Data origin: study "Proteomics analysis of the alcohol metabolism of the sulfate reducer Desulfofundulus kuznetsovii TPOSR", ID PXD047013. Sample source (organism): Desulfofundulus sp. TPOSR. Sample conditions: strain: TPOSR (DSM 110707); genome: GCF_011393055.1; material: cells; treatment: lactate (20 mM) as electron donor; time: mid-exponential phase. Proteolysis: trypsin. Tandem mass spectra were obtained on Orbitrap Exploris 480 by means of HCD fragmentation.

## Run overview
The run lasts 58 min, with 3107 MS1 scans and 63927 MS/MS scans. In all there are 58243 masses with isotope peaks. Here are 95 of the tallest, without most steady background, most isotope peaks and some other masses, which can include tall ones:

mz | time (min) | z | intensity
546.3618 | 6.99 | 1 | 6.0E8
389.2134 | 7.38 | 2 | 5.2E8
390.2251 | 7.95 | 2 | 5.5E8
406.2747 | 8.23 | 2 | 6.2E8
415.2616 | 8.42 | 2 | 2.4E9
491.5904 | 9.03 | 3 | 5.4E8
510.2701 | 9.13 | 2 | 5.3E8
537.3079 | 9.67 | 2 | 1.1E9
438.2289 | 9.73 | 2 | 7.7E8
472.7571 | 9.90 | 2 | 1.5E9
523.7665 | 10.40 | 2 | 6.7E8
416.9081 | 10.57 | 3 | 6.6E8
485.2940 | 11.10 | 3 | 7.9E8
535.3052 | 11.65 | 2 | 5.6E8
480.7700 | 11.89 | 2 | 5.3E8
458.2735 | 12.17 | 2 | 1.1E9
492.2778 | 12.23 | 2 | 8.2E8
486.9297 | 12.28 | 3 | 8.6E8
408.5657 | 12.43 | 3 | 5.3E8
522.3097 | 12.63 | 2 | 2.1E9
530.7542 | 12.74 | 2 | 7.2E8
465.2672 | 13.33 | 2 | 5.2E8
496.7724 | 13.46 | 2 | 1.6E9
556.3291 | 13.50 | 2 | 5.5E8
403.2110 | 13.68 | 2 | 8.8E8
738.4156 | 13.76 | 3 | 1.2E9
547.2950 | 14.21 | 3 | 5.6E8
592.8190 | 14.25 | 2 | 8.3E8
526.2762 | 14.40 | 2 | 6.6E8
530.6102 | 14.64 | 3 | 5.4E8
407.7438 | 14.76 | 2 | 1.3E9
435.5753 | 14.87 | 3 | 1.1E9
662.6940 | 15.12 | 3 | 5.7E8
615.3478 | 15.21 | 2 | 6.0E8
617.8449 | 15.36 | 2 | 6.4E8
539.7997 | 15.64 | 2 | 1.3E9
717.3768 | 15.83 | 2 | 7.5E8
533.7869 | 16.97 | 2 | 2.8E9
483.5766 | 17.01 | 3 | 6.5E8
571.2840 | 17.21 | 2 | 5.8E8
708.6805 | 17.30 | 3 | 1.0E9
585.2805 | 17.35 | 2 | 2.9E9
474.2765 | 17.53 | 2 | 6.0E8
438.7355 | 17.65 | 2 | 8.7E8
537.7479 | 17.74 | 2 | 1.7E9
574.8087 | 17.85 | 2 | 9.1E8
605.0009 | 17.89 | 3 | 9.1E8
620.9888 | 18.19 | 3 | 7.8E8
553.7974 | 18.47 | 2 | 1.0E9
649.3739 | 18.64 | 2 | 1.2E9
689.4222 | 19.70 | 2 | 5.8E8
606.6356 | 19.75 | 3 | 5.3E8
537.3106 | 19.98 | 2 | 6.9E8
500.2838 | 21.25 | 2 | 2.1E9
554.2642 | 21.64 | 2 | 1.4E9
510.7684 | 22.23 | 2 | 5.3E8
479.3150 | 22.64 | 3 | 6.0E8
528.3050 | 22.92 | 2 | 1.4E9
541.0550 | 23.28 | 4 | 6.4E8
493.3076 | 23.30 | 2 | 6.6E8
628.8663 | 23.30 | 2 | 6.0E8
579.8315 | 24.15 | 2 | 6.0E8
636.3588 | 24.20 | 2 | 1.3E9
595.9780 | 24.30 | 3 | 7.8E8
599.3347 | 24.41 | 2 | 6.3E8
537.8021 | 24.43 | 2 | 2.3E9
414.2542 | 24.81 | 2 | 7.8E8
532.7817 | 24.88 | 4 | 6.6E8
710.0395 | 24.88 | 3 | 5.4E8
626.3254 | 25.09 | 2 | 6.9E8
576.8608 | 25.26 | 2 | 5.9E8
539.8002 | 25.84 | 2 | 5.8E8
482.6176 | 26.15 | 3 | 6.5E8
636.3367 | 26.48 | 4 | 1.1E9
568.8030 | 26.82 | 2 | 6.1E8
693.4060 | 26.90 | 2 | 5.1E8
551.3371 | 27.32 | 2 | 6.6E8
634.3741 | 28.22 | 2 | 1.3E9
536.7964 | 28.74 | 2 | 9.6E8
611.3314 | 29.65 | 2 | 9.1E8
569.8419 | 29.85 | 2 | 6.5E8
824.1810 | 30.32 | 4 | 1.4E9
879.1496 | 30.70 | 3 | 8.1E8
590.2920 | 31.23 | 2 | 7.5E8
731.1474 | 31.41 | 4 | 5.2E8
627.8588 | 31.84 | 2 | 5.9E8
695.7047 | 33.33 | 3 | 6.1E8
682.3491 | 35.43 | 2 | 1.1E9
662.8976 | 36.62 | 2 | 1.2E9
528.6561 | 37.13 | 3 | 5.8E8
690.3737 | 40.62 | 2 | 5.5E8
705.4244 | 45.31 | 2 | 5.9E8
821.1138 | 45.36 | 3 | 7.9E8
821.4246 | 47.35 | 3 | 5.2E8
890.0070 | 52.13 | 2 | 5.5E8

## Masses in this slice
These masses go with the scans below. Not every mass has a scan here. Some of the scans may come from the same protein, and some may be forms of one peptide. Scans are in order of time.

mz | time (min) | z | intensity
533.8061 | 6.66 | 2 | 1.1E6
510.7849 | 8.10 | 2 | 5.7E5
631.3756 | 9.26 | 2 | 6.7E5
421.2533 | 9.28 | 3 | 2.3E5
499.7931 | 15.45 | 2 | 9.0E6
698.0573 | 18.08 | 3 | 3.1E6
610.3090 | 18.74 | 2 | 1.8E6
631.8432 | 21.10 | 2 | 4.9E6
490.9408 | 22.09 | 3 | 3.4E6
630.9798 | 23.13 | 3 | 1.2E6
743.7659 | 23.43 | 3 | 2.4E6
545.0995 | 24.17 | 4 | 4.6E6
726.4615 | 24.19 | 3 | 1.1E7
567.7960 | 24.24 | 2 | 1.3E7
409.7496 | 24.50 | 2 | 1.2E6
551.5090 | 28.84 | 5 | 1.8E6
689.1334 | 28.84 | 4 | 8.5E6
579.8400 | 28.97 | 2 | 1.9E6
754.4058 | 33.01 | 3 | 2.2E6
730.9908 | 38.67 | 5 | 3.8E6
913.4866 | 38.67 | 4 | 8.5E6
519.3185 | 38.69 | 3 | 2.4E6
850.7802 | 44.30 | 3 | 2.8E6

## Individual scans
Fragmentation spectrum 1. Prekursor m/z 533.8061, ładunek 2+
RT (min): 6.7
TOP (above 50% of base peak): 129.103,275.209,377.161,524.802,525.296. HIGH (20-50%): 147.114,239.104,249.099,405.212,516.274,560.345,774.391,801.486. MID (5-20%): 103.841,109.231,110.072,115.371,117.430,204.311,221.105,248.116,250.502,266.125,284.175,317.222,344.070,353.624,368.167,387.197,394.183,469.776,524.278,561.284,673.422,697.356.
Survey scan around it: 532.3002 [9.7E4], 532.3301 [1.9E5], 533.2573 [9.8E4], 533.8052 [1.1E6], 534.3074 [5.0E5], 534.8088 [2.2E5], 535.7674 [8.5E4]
Peak annotations: 147.114 [y1 +K], 275.209 [y2 +K], 560.345 [y5 +AVD], 673.422 [y6 +I], 801.486 [y7 +Q], 469.776 [y8^2 +H], 266.125 [b2 +QH], 394.183 [b3 +Q], 129.103 [y1-18], 248.116 [b2-18], 249.099 [b2-17], 377.161 [b3-17], 561.284 [b5-17], 774.391 [b7-18], 524.802 [precursor-18^2], 525.296 [precursor-17^2], 110.072 [imm H]
Peptide matches: {"QHQIAVDKK": "99%"}

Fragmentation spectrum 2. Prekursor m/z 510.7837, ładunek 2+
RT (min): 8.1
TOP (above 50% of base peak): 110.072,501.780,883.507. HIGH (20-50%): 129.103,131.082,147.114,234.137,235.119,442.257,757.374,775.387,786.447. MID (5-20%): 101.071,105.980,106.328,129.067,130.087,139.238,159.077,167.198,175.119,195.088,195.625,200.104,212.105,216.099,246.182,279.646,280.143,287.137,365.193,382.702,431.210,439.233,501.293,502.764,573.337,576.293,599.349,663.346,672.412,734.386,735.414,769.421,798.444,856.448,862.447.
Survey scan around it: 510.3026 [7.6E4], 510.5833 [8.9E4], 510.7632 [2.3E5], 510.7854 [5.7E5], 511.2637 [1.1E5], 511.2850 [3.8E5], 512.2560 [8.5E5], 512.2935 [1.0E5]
Peak annotations: 147.114 [y1 +K], 246.182 [y2 +V], 573.337 [y5 +QAQ], 672.412 [y6 +V], 786.447 [y7 +N], 883.507 [y8 +P], 442.257 [y8^2], 235.119 [b2 +HP], 576.293 [b5 +NVQ], 775.387 [b7 +AQ], 129.103 [y1-18], 130.087 [y1-17], 769.421 [y7-17], 431.210 [b4-17], 279.646 [b5-18^2], 757.374 [b7-18], 856.448 [b8-18], 501.780 [precursor-18^2], 200.104 [int. QA], 212.105 [int. PN], 439.233 [int. PNVQ], 101.071 [imm Q], 110.072 [imm H]
Peptide matches: {"HPNVQAQVK": "99%"}

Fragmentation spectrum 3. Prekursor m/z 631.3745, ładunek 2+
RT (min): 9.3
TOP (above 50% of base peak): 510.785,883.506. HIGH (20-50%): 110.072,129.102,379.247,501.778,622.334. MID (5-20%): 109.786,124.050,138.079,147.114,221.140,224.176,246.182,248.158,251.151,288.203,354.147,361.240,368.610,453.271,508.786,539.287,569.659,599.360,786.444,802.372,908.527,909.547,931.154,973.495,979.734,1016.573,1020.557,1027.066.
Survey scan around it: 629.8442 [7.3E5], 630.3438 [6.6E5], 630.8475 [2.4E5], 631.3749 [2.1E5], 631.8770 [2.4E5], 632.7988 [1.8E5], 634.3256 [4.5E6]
Compared with scan 2, the neutral mass is about 241.18 Da heavier. The peaks in common include that scan's y1, y2, y7 and y8. Moved by the same mass: scan 2's b7 to 1016.573 (b9 here).
Peak annotations: 147.114 [y1 +K], 246.182 [y2 +V], 786.444 [y7], 883.506 [y8 +P], 1020.557 [y9 +H], 510.785 [y9^2], 379.247 [b3 +KLH], 1016.573 [b9], 508.786 [b9^2], 129.102 [y1-18], 224.176 [b2-18], 361.240 [b3-18], 251.151 [int. LH], 110.072 [imm H]
Peptide matches: {"KLHPNVQAQVK": "99%"}

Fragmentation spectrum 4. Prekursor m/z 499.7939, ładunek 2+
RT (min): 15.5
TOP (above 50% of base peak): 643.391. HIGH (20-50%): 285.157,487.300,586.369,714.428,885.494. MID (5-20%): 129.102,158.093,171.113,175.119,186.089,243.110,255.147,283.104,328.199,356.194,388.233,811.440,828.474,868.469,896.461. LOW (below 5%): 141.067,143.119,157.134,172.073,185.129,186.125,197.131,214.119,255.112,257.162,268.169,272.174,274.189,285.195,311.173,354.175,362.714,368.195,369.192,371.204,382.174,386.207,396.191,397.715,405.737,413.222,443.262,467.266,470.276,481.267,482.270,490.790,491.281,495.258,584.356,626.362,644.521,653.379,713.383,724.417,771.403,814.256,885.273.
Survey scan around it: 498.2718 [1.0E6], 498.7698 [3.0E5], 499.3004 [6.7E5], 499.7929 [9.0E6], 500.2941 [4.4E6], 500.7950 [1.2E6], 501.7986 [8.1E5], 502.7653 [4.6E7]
Peak annotations: 175.119 [y1 +R], 274.189 [y2 +V], 388.233 [y3 +N], 487.300 [y4 +V], 586.369 [y5 +V], 643.391 [y6 +G], 714.428 [y7 +A], 828.474 [y8 +N], 885.494 [y9 +G], 171.113 [b2 +LG], 285.157 [b3 +N], 356.194 [b4 +A], 158.093 [y1-17], 371.204 [y3-17], 470.276 [y4-17], 626.362 [y6-17], 811.440 [y8-17], 868.469 [y9-17], 396.191 [b5-17], 495.258 [b6-17], 143.119 [a2], 257.162 [a3], 328.199 [a4], 490.790 [precursor-18^2], 491.281 [precursor-17^2], 172.073 [int. GN], 186.089 [int. NA], 186.125 [int. VN-28], 214.119 [int. VN], 243.110 [int. GNA]
Peptide matches: {"LGNAGVVNVR": "99%"}

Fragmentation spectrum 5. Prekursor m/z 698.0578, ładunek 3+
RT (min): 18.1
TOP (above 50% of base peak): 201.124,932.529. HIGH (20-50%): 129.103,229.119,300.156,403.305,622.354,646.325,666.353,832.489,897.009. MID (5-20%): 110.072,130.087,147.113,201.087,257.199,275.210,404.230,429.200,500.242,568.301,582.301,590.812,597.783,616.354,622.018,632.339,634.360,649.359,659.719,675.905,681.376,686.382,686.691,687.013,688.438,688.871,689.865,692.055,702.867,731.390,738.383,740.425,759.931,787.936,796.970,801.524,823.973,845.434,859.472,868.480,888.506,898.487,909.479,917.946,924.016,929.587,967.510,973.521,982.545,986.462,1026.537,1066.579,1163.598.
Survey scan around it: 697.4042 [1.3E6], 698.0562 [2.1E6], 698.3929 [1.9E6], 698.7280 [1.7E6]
Peak annotations: 147.113 [y1 +K], 275.210 [y2 +K], 403.305 [y3 +K], 688.438 [y6 +AVD], 801.524 [y7 +I], 929.587 [y8 +Q], 675.905 [y11^2 +RQH], 740.425 [y12^2 +E], 796.970 [y13^2 +L], 832.489 [y14^2 +A], 897.009 [y15^2 +E], 932.529 [y16^2 +A], 622.018 [y16^3], 659.719 [y17^3 +I], 229.119 [b2 +DI], 300.156 [b3 +A], 429.200 [b4 +E], 500.242 [b5 +A], 1026.537 [b9], 1163.598 [b10 +H], 582.301 [b10^2], 646.325 [b11^2 +Q], 702.867 [b12^2 +I], 738.383 [b13^2 +A], 845.434 [b15^2 +VD], 909.479 [b16^2 +K], 973.521 [b17^2 +K], 129.103 [y1-18], 130.087 [y1-17], 257.199 [y2-18], 823.973 [y14-17^2], 888.506 [y15-17^2], 924.016 [y16-17^2], 201.124 [a2], 692.055 [precursor-18^3], 201.087 [int. AE], 110.072 [imm H], 622.354 [y16^3 M+1]
Peptide matches: {"DIAEALERQHQIAVDKKK": "99%"}

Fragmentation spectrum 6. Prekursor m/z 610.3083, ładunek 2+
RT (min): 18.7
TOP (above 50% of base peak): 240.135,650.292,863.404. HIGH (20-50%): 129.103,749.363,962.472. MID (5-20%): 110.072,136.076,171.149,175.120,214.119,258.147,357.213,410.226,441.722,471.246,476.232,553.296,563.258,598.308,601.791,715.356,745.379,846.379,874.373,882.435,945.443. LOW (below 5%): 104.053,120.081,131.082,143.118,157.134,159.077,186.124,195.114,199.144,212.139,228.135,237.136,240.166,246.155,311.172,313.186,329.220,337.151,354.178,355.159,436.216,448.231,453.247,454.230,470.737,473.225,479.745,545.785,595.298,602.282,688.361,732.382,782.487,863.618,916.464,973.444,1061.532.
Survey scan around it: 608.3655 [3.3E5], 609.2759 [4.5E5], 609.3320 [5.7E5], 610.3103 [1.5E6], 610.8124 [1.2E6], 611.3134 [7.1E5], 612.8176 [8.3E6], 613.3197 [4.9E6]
Peak annotations: 175.120 [y1 +R], 246.155 [y2 +A], 563.258 [y5 +D[-18.0106]GY], 650.292 [y6 +S], 749.363 [y7 +V], 863.404 [y8 +N], 962.472 [y9 +V], 1061.532 [y10 +V], 159.077 [b2 +GT], 258.147 [b3 +V], 357.213 [b4 +V], 448.231 [y4-18], 846.379 [y8-17], 945.443 [y9-17], 473.225 [y9-17^2], 240.135 [b3-18], 453.247 [b5-18], 454.230 [b5-17], 553.296 [b6-17], 131.082 [a2], 329.220 [a4], 601.791 [precursor-17^2], 171.149 [int. VV-28], 186.124 [int. VN-28], 199.144 [int. VV], 214.119 [int. VN], 313.186 [int. VVN], 136.076 [imm Y]
Peptide matches: {"GTVVNVSD[-18.0106]GYAR": "45%"}

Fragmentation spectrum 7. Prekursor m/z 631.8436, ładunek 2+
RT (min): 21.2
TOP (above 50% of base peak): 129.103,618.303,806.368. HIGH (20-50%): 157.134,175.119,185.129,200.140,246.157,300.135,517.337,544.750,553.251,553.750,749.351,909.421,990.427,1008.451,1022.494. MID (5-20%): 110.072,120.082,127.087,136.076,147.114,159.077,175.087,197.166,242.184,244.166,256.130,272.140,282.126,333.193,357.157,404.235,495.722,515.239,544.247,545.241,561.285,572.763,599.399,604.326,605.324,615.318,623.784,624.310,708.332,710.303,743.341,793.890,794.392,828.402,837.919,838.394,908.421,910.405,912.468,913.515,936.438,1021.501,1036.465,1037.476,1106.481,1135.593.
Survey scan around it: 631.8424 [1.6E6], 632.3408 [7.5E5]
Peak annotations: 175.119 [y1 +R], 246.157 [y2 +A], 708.332 [y6], 908.421 [y8 +AE], 1021.501 [y9 +I], 242.184 [b2 +KI], 561.285 [y5-18], 120.082 [imm F]
Peptide matches: {"KIIAEEFADAR": "90%"}

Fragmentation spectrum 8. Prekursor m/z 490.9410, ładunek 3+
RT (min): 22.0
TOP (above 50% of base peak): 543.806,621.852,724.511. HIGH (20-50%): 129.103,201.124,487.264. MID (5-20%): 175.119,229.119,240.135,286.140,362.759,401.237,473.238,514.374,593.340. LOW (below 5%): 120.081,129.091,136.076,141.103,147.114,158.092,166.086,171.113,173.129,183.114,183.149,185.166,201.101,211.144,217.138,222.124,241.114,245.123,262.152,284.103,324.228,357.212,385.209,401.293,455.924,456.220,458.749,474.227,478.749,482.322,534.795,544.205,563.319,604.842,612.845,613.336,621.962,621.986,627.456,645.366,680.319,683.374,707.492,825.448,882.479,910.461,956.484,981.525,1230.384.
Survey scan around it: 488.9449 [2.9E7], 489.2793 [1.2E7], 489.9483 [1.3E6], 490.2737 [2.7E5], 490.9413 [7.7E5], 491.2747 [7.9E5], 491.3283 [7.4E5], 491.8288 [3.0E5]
Peak annotations: 175.119 [y1 +R], 262.152 [y2 +S], 645.366 [y6], 401.237 [y7^2 +R], 458.749 [y8^2 +D], 487.264 [y9^2 +G], 543.806 [y10^2 +L], 593.340 [y11^2 +V], 621.852 [y12^2 +G], 229.119 [b2 +DL], 286.140 [b3 +G], 385.209 [b4 +V], 158.092 [y1-17], 245.123 [y2-17], 956.484 [y9-17], 478.749 [y9-17^2], 534.795 [y10-18^2], 612.845 [y12-18^2], 613.336 [y12-17^2], 201.124 [a2], 357.212 [a4], 171.113 [int. LG]
Peptide matches: {"DLGVLGDRGQVVSR": "99%"}

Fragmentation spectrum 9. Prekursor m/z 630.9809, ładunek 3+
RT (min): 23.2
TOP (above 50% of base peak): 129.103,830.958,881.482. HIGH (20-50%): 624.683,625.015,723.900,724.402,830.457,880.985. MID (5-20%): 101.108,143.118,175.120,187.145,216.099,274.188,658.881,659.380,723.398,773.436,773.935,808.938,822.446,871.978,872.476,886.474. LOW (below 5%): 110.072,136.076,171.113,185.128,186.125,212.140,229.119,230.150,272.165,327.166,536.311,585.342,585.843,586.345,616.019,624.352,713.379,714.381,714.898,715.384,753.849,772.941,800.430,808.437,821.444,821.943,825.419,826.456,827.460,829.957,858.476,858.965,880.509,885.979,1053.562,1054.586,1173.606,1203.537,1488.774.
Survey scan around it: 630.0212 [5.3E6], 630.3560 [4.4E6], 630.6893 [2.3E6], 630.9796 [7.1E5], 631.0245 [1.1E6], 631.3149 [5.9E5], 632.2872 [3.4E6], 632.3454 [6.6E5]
Peak annotations: 175.120 [y1 +R], 825.419 [y6], 753.849 [y12^2], 171.113 [b2 +GI], 272.165 [b3 +T], 808.437 [b8], 1203.537 [y9-17], 143.118 [a2], 101.108 [imm K], 110.072 [imm H], 136.076 [imm Y]
Peptide matches: {"GITINTAHEEYETEKR": "40%"}

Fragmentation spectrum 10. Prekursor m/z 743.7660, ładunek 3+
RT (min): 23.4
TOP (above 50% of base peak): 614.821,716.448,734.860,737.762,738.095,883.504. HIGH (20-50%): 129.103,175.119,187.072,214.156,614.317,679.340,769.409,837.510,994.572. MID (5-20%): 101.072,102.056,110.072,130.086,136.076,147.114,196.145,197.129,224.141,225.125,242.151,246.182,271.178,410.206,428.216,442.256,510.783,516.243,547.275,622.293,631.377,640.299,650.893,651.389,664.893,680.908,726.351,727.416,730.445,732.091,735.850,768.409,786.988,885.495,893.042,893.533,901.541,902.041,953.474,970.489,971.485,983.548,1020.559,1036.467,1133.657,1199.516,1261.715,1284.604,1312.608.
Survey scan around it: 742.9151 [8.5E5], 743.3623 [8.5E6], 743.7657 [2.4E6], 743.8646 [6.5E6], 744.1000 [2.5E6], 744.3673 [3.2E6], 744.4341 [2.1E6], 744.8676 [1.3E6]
Against scan 3, the neutral mass is about 967.54 Da heavier. Shared peaks include that scan's y1, y2, y8, y9 and y9^2.
Peak annotations: 147.114 [y1 +K], 246.182 [y2 +V], 883.504 [y8], 442.256 [y8^2], 1020.559 [y9 +H], 510.783 [y9^2], 1133.657 [y10 +L], 631.377 [y11^2 +K], 680.908 [y12^2 +V], 730.445 [y13^2 +V], 786.988 [y14^2 +L], 837.510 [y15^2 +T], 901.541 [y16^2 +Q], 994.572 [y18^2 +GE], 242.151 [b2 +QL], 428.216 [b4 +GE], 129.103 [y1-18], 130.086 [y1-17], 224.141 [b2-18], 225.125 [b2-17], 410.206 [b4-18], 640.299 [b6-17], 664.893 [b12-18^2], 983.548 [b18-18^2], 101.072 [a1], 214.156 [a2], 271.178 [a3], 737.762 [precursor-18^3], 738.095 [precursor-17^3], 187.072 [int. GE], 102.056 [imm E], 110.072 [imm H], 902.041 [y16^2 M+1]
Peptide matches: {"QLGEQTLVVKLHPNVQAQVK": "99%"}

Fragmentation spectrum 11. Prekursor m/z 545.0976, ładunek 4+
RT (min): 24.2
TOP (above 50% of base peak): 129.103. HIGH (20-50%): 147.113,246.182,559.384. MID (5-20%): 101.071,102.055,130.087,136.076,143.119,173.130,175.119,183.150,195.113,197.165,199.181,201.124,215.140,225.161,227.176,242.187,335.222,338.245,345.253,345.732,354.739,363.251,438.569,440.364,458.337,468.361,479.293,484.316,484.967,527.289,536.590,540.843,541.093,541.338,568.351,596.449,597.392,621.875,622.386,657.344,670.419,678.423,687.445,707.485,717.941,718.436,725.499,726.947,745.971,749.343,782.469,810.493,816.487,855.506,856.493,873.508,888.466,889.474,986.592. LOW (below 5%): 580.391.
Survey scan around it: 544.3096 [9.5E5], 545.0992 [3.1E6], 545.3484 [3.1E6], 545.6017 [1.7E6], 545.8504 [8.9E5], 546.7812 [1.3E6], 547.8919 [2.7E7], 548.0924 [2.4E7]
Peak annotations: 147.113 [y1 +K], 246.182 [y2 +V], 345.253 [y3 +V], 173.130 [y3^2], 458.337 [y4 +L], 559.384 [y5 +T], 687.445 [y6 +Q], 816.487 [y7 +E], 873.508 [y8 +G], 986.592 [y9 +L], 621.875 [y11^2 +KQ], 678.423 [y12^2 +I], 726.947 [y13^2 +P], 484.967 [y13^3], 855.506 [y15^2 +KE], 242.187 [b2 +KI], 468.361 [b4 +LL], 596.449 [b5 +K], 725.499 [b6 +E], 363.251 [b6^2], 745.971 [b13^2], 129.103 [y1-18], 130.087 [y1-17], 670.419 [y6-17], 335.222 [y6-18^2], 717.941 [y13-18^2], 718.436 [y13-17^2], 782.469 [y14-18^2], 225.161 [b2-17], 338.245 [b3-17], 707.485 [b6-18], 354.739 [b6-17^2], 440.364 [a4], 540.843 [precursor-17^4], 199.181 [int. IL-28], 215.140 [int. TL], 227.176 [int. IL], 484.316 [int. LLKE], 101.071 [imm Q], 102.055 [imm E], 541.093 [precursor-17^4 M+1]
Peptide matches: {"KILLKEPIKQLGEQTLVVK": "99%"}

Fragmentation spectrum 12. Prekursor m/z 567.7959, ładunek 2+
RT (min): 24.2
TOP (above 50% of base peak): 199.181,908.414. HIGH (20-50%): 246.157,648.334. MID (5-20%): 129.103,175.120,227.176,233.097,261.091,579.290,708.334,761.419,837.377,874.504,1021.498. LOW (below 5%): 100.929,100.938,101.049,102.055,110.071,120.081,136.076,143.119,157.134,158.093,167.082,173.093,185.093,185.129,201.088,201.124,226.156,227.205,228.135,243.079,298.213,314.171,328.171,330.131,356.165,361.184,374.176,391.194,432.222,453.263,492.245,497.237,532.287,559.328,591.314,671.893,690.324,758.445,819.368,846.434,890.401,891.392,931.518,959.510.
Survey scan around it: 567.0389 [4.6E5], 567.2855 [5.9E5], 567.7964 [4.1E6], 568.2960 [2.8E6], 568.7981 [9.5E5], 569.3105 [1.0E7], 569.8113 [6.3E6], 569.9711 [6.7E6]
Relative to scan 7, this peptide measures about 128.10 Da lighter. The peaks in common include that scan's y1, y2, y6, y8 and y9.
Peak annotations: 175.120 [y1 +R], 246.157 [y2 +A], 361.184 [y3 +D], 432.222 [y4 +A], 579.290 [y5 +F], 708.334 [y6 +E], 837.377 [y7 +E], 908.414 [y8 +A], 1021.498 [y9 +I], 227.176 [b2 +II], 298.213 [b3 +A], 158.093 [y1-17], 690.324 [y6-18], 819.368 [y7-18], 890.401 [y8-18], 891.392 [y8-17], 199.181 [a2], 157.134 [int. IA-28], 173.093 [int. AE-28], 185.129 [int. IA], 201.088 [int. AE], 314.171 [int. IAE], 330.131 [int. AEE], 102.055 [imm E], 120.081 [imm F]
Peptide matches: {"IIAEEFADAR": "99%"}

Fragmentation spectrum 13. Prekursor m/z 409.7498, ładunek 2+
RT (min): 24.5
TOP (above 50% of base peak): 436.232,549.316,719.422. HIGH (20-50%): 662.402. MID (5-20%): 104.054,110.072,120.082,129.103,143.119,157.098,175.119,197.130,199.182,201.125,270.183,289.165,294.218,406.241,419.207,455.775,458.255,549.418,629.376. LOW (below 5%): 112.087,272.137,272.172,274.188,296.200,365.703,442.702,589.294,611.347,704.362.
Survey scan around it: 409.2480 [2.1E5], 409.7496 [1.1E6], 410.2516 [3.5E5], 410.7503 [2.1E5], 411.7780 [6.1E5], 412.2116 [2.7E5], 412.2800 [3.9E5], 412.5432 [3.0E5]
Peak annotations: 175.119 [y1 +R], 289.165 [y3 +GG], 436.232 [y4 +F], 549.316 [y5 +I], 719.422 [y7 +AV], 270.183 [b3 +VAV], 272.137 [y3-17], 419.207 [y4-17], 143.119 [a2], 112.087 [imm R-17], 120.082 [imm F]
Peptide matches: {"VAVIFGGR": "99%"}

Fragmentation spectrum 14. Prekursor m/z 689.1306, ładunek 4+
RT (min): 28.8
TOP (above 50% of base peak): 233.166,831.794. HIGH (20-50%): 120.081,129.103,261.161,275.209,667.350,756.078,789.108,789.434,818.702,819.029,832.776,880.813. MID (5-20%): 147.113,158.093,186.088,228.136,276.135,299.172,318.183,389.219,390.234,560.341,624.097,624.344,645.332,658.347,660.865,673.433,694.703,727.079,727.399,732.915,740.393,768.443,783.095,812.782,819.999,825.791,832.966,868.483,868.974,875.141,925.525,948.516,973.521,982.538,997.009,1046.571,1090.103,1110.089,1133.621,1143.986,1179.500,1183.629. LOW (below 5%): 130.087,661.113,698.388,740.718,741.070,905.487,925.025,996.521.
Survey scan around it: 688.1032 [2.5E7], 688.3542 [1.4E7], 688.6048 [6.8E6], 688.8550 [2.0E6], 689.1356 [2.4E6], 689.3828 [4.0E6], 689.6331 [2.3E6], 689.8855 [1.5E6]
Against scan 1, the neutral mass is about 1686.90 Da heavier. The peaks in common include that scan's y1, y2, y5 and y6.
Peak annotations: 147.113 [y1 +K], 275.209 [y2 +K], 390.234 [y3 +D], 560.341 [y5 +AV], 673.433 [y6 +I], 732.915 [y12^2], 768.443 [y13^2 +A], 832.966 [y14^2 +E], 868.483 [y15^2 +A], 925.025 [y16^2 +I], 982.538 [y17^2 +D], 1046.571 [y18^2 +K], 1090.103 [y19^2 +S], 727.079 [y19^3], 1133.621 [y20^2 +S], 756.078 [y20^3], 789.108 [y21^3 +V], 812.782 [y22^3 +A], 831.794 [y23^3 +G], 624.097 [y23^4], 880.813 [y24^3 +F], 660.865 [y24^4], 261.161 [b2 +LF], 318.183 [b3 +G], 389.219 [b4 +A], 905.487 [b9], 645.332 [b13^2], 129.103 [y1-18], 130.087 [y1-17], 973.521 [y17-18^2], 233.166 [a2], 228.136 [int. GAV], 276.135 [int. FGA], 120.081 [imm F], 624.344 [y23^4 M+1], 661.113 [y24^4 M+1], 925.525 [y16^2 M+1]
Peptide matches: {"LFGAVSSKDIAEALERQHQIAVDKK": "99%"}

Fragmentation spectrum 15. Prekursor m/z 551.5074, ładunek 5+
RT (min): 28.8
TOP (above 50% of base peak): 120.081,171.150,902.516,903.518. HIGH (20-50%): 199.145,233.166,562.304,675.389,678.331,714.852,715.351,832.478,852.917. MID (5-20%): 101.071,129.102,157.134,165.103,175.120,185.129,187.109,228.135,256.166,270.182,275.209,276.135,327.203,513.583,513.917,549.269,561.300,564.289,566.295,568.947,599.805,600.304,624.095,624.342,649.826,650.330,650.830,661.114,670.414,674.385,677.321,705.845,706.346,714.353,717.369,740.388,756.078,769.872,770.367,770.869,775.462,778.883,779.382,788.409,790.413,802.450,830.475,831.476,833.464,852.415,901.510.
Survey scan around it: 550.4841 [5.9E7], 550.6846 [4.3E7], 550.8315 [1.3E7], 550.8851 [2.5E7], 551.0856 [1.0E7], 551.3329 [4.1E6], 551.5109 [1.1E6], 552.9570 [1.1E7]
Peak annotations: 275.209 [y2 +KK], 756.078 [y20^3], 129.102 [y1-18], 187.109 [y3-17^2], 233.166 [a2], 101.071 [imm Q], 120.081 [imm F]
Peptide matches: {"LFGAVSSKDIAEALERQHQIAVDKK": "60%"}

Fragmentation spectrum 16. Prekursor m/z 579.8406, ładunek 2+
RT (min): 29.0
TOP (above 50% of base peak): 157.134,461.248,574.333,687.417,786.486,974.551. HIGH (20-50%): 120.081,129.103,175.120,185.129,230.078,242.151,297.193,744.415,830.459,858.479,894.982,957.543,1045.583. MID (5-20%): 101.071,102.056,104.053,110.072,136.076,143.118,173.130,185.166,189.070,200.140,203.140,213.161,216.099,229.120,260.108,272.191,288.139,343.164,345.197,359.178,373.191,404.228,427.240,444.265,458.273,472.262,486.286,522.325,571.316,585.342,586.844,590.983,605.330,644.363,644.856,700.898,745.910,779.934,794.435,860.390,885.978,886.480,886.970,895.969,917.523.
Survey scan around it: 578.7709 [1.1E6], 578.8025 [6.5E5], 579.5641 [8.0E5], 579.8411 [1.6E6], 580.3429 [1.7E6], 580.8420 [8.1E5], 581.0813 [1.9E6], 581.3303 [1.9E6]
Peak annotations: 175.120 [y1 +R], 404.228 [y4 +TGA], 461.248 [y5 +G], 574.333 [y6 +I], 687.417 [y7 +L], 786.486 [y8 +V], 917.523 [y9 +M], 974.551 [y10 +G], 1045.583 [y11 +A], 185.129 [b2 +LA], 242.151 [b3 +G], 373.191 [b4 +M], 472.262 [b5 +V], 585.342 [b6 +L], 157.134 [a2], 345.197 [a4], 444.265 [a5], 185.166 [int. VL-28], 189.070 [int. GM], 213.161 [int. VL], 216.099 [int. GTG], 260.108 [int. AGM], 288.139 [int. GMV], 359.178 [int. AGMV], 104.053 [imm M]
Peptide matches: {"LAGMVLIGTGAR": "99%"}

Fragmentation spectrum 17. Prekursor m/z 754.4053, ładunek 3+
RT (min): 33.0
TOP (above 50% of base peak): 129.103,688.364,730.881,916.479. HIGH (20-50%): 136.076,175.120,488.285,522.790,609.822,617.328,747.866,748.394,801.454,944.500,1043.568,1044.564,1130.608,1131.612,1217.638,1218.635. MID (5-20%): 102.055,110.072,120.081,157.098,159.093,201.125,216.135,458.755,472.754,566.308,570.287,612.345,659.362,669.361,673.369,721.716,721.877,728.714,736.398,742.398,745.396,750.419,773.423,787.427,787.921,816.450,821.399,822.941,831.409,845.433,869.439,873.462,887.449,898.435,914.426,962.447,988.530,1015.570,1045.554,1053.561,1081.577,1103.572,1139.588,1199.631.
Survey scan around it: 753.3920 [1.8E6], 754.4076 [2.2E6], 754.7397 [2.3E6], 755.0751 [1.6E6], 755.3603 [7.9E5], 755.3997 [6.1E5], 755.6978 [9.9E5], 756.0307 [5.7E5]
Peak annotations: 175.120 [y1 +R], 488.285 [y4 +ALE], 617.328 [y5 +E], 688.364 [y6 +A], 801.454 [y7 +I], 916.479 [y8 +D], 1044.564 [y9 +K], 522.790 [y9^2], 1131.612 [y10 +S], 566.308 [y10^2], 1218.635 [y11 +S], 609.822 [y11^2], 659.362 [y12^2 +V], 988.530 [y19^2], 1081.577 [y21^2 +GE], 157.098 [b2 +VG], 669.361 [b7], 816.450 [b8 +F], 873.462 [b9 +G], 944.500 [b10 +A], 472.754 [b10^2], 1043.568 [b11 +V], 1130.608 [b12 +S], 1217.638 [b13 +S], 673.369 [b14^2 +K], 730.881 [b15^2 +D], 787.427 [b16^2 +I], 822.941 [b17^2 +A], 787.921 [y15-18^2], 1199.631 [b13-18], 721.877 [b15-18^2], 129.103 [a2], 1015.570 [a11], 748.394 [precursor-18^3], 216.135 [int. SK], 102.055 [imm E], 120.081 [imm F]
Peptide matches: {"VGEGGRLFGAVSSKDIAEALER": "99%"}

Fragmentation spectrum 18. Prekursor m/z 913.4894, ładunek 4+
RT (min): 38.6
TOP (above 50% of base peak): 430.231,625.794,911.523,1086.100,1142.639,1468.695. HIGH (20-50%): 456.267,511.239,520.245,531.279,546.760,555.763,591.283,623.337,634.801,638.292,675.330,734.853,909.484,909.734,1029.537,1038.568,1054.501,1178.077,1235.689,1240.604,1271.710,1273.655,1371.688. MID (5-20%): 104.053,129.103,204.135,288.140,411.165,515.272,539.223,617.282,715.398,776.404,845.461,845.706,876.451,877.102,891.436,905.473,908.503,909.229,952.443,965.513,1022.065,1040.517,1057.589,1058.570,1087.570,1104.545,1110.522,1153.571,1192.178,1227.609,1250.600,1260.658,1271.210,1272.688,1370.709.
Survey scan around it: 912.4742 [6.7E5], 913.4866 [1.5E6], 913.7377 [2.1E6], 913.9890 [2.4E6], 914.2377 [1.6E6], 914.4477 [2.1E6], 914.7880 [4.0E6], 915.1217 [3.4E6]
Peak annotations: 204.135 [y2 +GK], 430.231 [y4 +PE], 531.279 [y5 +T], 715.398 [y7 +AI], 911.523 [y9 +PV], 456.267 [y9^2], 965.513 [y17^2], 1022.065 [y18^2 +L], 1057.589 [y19^2 +A], 1086.100 [y20^2 +G], 1142.639 [y21^2 +I], 1192.178 [y22^2 +V], 1235.689 [y23^2 +S], 1271.210 [y24^2 +A], 411.165 [b4], 539.223 [b5 +Q], 638.292 [b6 +V], 952.443 [b9 +SLN], 520.245 [b10^2 +S], 1110.522 [b11 +A], 555.763 [b11^2], 591.283 [b12^2 +A], 634.801 [b13^2 +S], 1040.517 [b21^2], 876.451 [b25^3], 1370.709 [b26^2 +I], 129.103 [y1-18], 511.239 [b10-18^2], 546.760 [b11-18^2], 1250.600 [b13-18], 625.794 [b13-18^2], 675.330 [b14-18^2], 909.229 [precursor-17^4], 909.484 [precursor-17^4 M+1], 909.734 [precursor-17^4 M+2], 1271.710 [y24^2 M+1]
Peptide matches: {"SGEHQVSLNSAASVIGALDKDRYEVIPVAITPEGK": "99%"}
Further peaks fit a co-eluting peptide: VGMVFQRPNPFPMSVYDNVAYGPR (3+, m/z 914.45): 288.140 [b3], 776.404 [y7], 891.436 [y8], 1029.537 [b9], 1054.501 [y9], 1153.571 [y10], 1240.604 [y11], 1273.655 [b11], 1468.695 [y13]

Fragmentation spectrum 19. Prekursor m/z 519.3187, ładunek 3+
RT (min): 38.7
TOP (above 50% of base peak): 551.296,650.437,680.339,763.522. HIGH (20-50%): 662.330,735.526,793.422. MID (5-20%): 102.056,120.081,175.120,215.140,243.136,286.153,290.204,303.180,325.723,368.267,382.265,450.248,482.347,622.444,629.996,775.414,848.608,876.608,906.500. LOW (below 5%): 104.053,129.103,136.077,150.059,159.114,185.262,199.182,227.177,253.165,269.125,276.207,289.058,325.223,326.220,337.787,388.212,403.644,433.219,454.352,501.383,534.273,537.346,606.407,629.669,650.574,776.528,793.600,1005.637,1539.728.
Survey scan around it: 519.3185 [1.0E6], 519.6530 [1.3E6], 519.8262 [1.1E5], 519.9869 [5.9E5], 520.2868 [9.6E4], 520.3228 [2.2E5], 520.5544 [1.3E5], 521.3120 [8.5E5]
Peak annotations: 175.120 [y1 +R], 303.180 [y2 +Q], 450.248 [y3 +F], 551.296 [y4 +T], 680.339 [y5 +E], 793.422 [y6 +L], 906.500 [y7 +L], 482.347 [b4], 290.204 [b5^2 +P], 650.437 [b6 +A], 325.723 [b6^2], 763.522 [b7 +L], 382.265 [b7^2], 876.608 [b8 +L], 286.153 [y2-17], 433.219 [y3-17], 534.273 [y4-17], 662.330 [y5-18], 775.414 [y6-18], 388.212 [y6-18^2], 253.165 [b2-17], 454.352 [a4], 622.444 [a6], 735.526 [a7], 848.608 [a8], 199.182 [int. LL-28], 215.140 [int. LE-28], 227.177 [int. LL], 243.136 [int. LE], 102.056 [imm E], 120.081 [imm F]
Peptide matches: {"LRVLPALLETFQR": "99%"}

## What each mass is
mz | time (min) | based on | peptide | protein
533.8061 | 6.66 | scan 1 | QHQIAVDKK | rplI
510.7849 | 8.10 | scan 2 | HPNVQAQVK | rplI
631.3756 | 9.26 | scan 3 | KLHPNVQAQVK | rplI
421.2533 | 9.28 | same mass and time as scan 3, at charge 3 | KLHPNVQAQVK | rplI
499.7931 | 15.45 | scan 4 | LGNAGVVNVR | Cytoskeleton protein RodZ-like C-terminal domain-containing protein (A0A1M6B7U5)
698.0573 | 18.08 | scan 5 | DIAEALERQHQIAVDKKK | rplI
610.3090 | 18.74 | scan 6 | GTVVNVSD[-18.0106]GYAR (only a guess) | rplI, if the peptide is right
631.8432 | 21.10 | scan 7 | KIIAEEFADAR | ddl
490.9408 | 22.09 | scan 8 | DLGVLGDRGQVVSR | Cytoskeleton protein RodZ-like C-terminal domain-containing protein (A0A1M6B7U5)
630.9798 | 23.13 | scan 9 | GITINTAHEEYETEKR (only a guess) | -
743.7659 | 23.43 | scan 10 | QLGEQTLVVKLHPNVQAQVK | rplI
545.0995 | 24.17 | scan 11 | KILLKEPIKQLGEQTLVVK | rplI
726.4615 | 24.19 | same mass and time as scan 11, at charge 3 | KILLKEPIKQLGEQTLVVK | rplI
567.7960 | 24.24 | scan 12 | IIAEEFADAR | ddl
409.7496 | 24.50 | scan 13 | VAVIFGGR | ddl
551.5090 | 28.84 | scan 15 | LFGAVSSKDIAEALERQHQIAVDKK (uncertain) | rplI, if the peptide is right
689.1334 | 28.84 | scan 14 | LFGAVSSKDIAEALERQHQIAVDKK | rplI
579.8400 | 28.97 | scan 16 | LAGMVLIGTGAR | Pimeloyl-ACP methyl ester carboxylesterase (A0A1M6DFB6)
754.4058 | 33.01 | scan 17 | VGEGGRLFGAVSSKDIAEALER | rplI
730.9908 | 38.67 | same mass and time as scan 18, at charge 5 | SGEHQVSLNSAASVIGALDKDRYEVIPVAITPEGK | ddl
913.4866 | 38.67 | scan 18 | SGEHQVSLNSAASVIGALDKDRYEVIPVAITPEGK | ddl
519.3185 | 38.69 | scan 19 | LRVLPALLETFQR | Pimeloyl-ACP methyl ester carboxylesterase (A0A1M6DFB6)
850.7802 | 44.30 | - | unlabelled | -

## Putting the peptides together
- Scans 1, 2, 3, 5, 10, 11, 14 and 17: 8 peptides of Large ribosomal subunit protein bL9 (rplI, A0A1M6D412, Desulfofundulus thermosubterraneus). These scans cover residues 83-142 of its 149 residues. Scans 6 and 15 may belong here too.
- Scans 4 and 8: 2 peptides of Cytoskeleton protein RodZ-like C-terminal domain-containing protein (SAMN02745219_00339, A0A1M6B7U5, Desulfofundulus thermosubterraneus). These scans cover residues 219-228 and 233-246 of its 254 residues.
- Scans 7, 12, 13 and 18: 4 peptides of D-alanine--D-alanine ligase (ddl, A0A1M6G5H6, Desulfofundulus thermosubterraneus). These scans cover residues 6-48 and 218-228 of its 372 residues.
- Scans 16 and 19: 2 peptides of Pimeloyl-ACP methyl ester carboxylesterase (SAMN02745219_00895, A0A1M6DFB6, Desulfofundulus thermosubterraneus). These scans cover residues 114-138 of its 267 residues.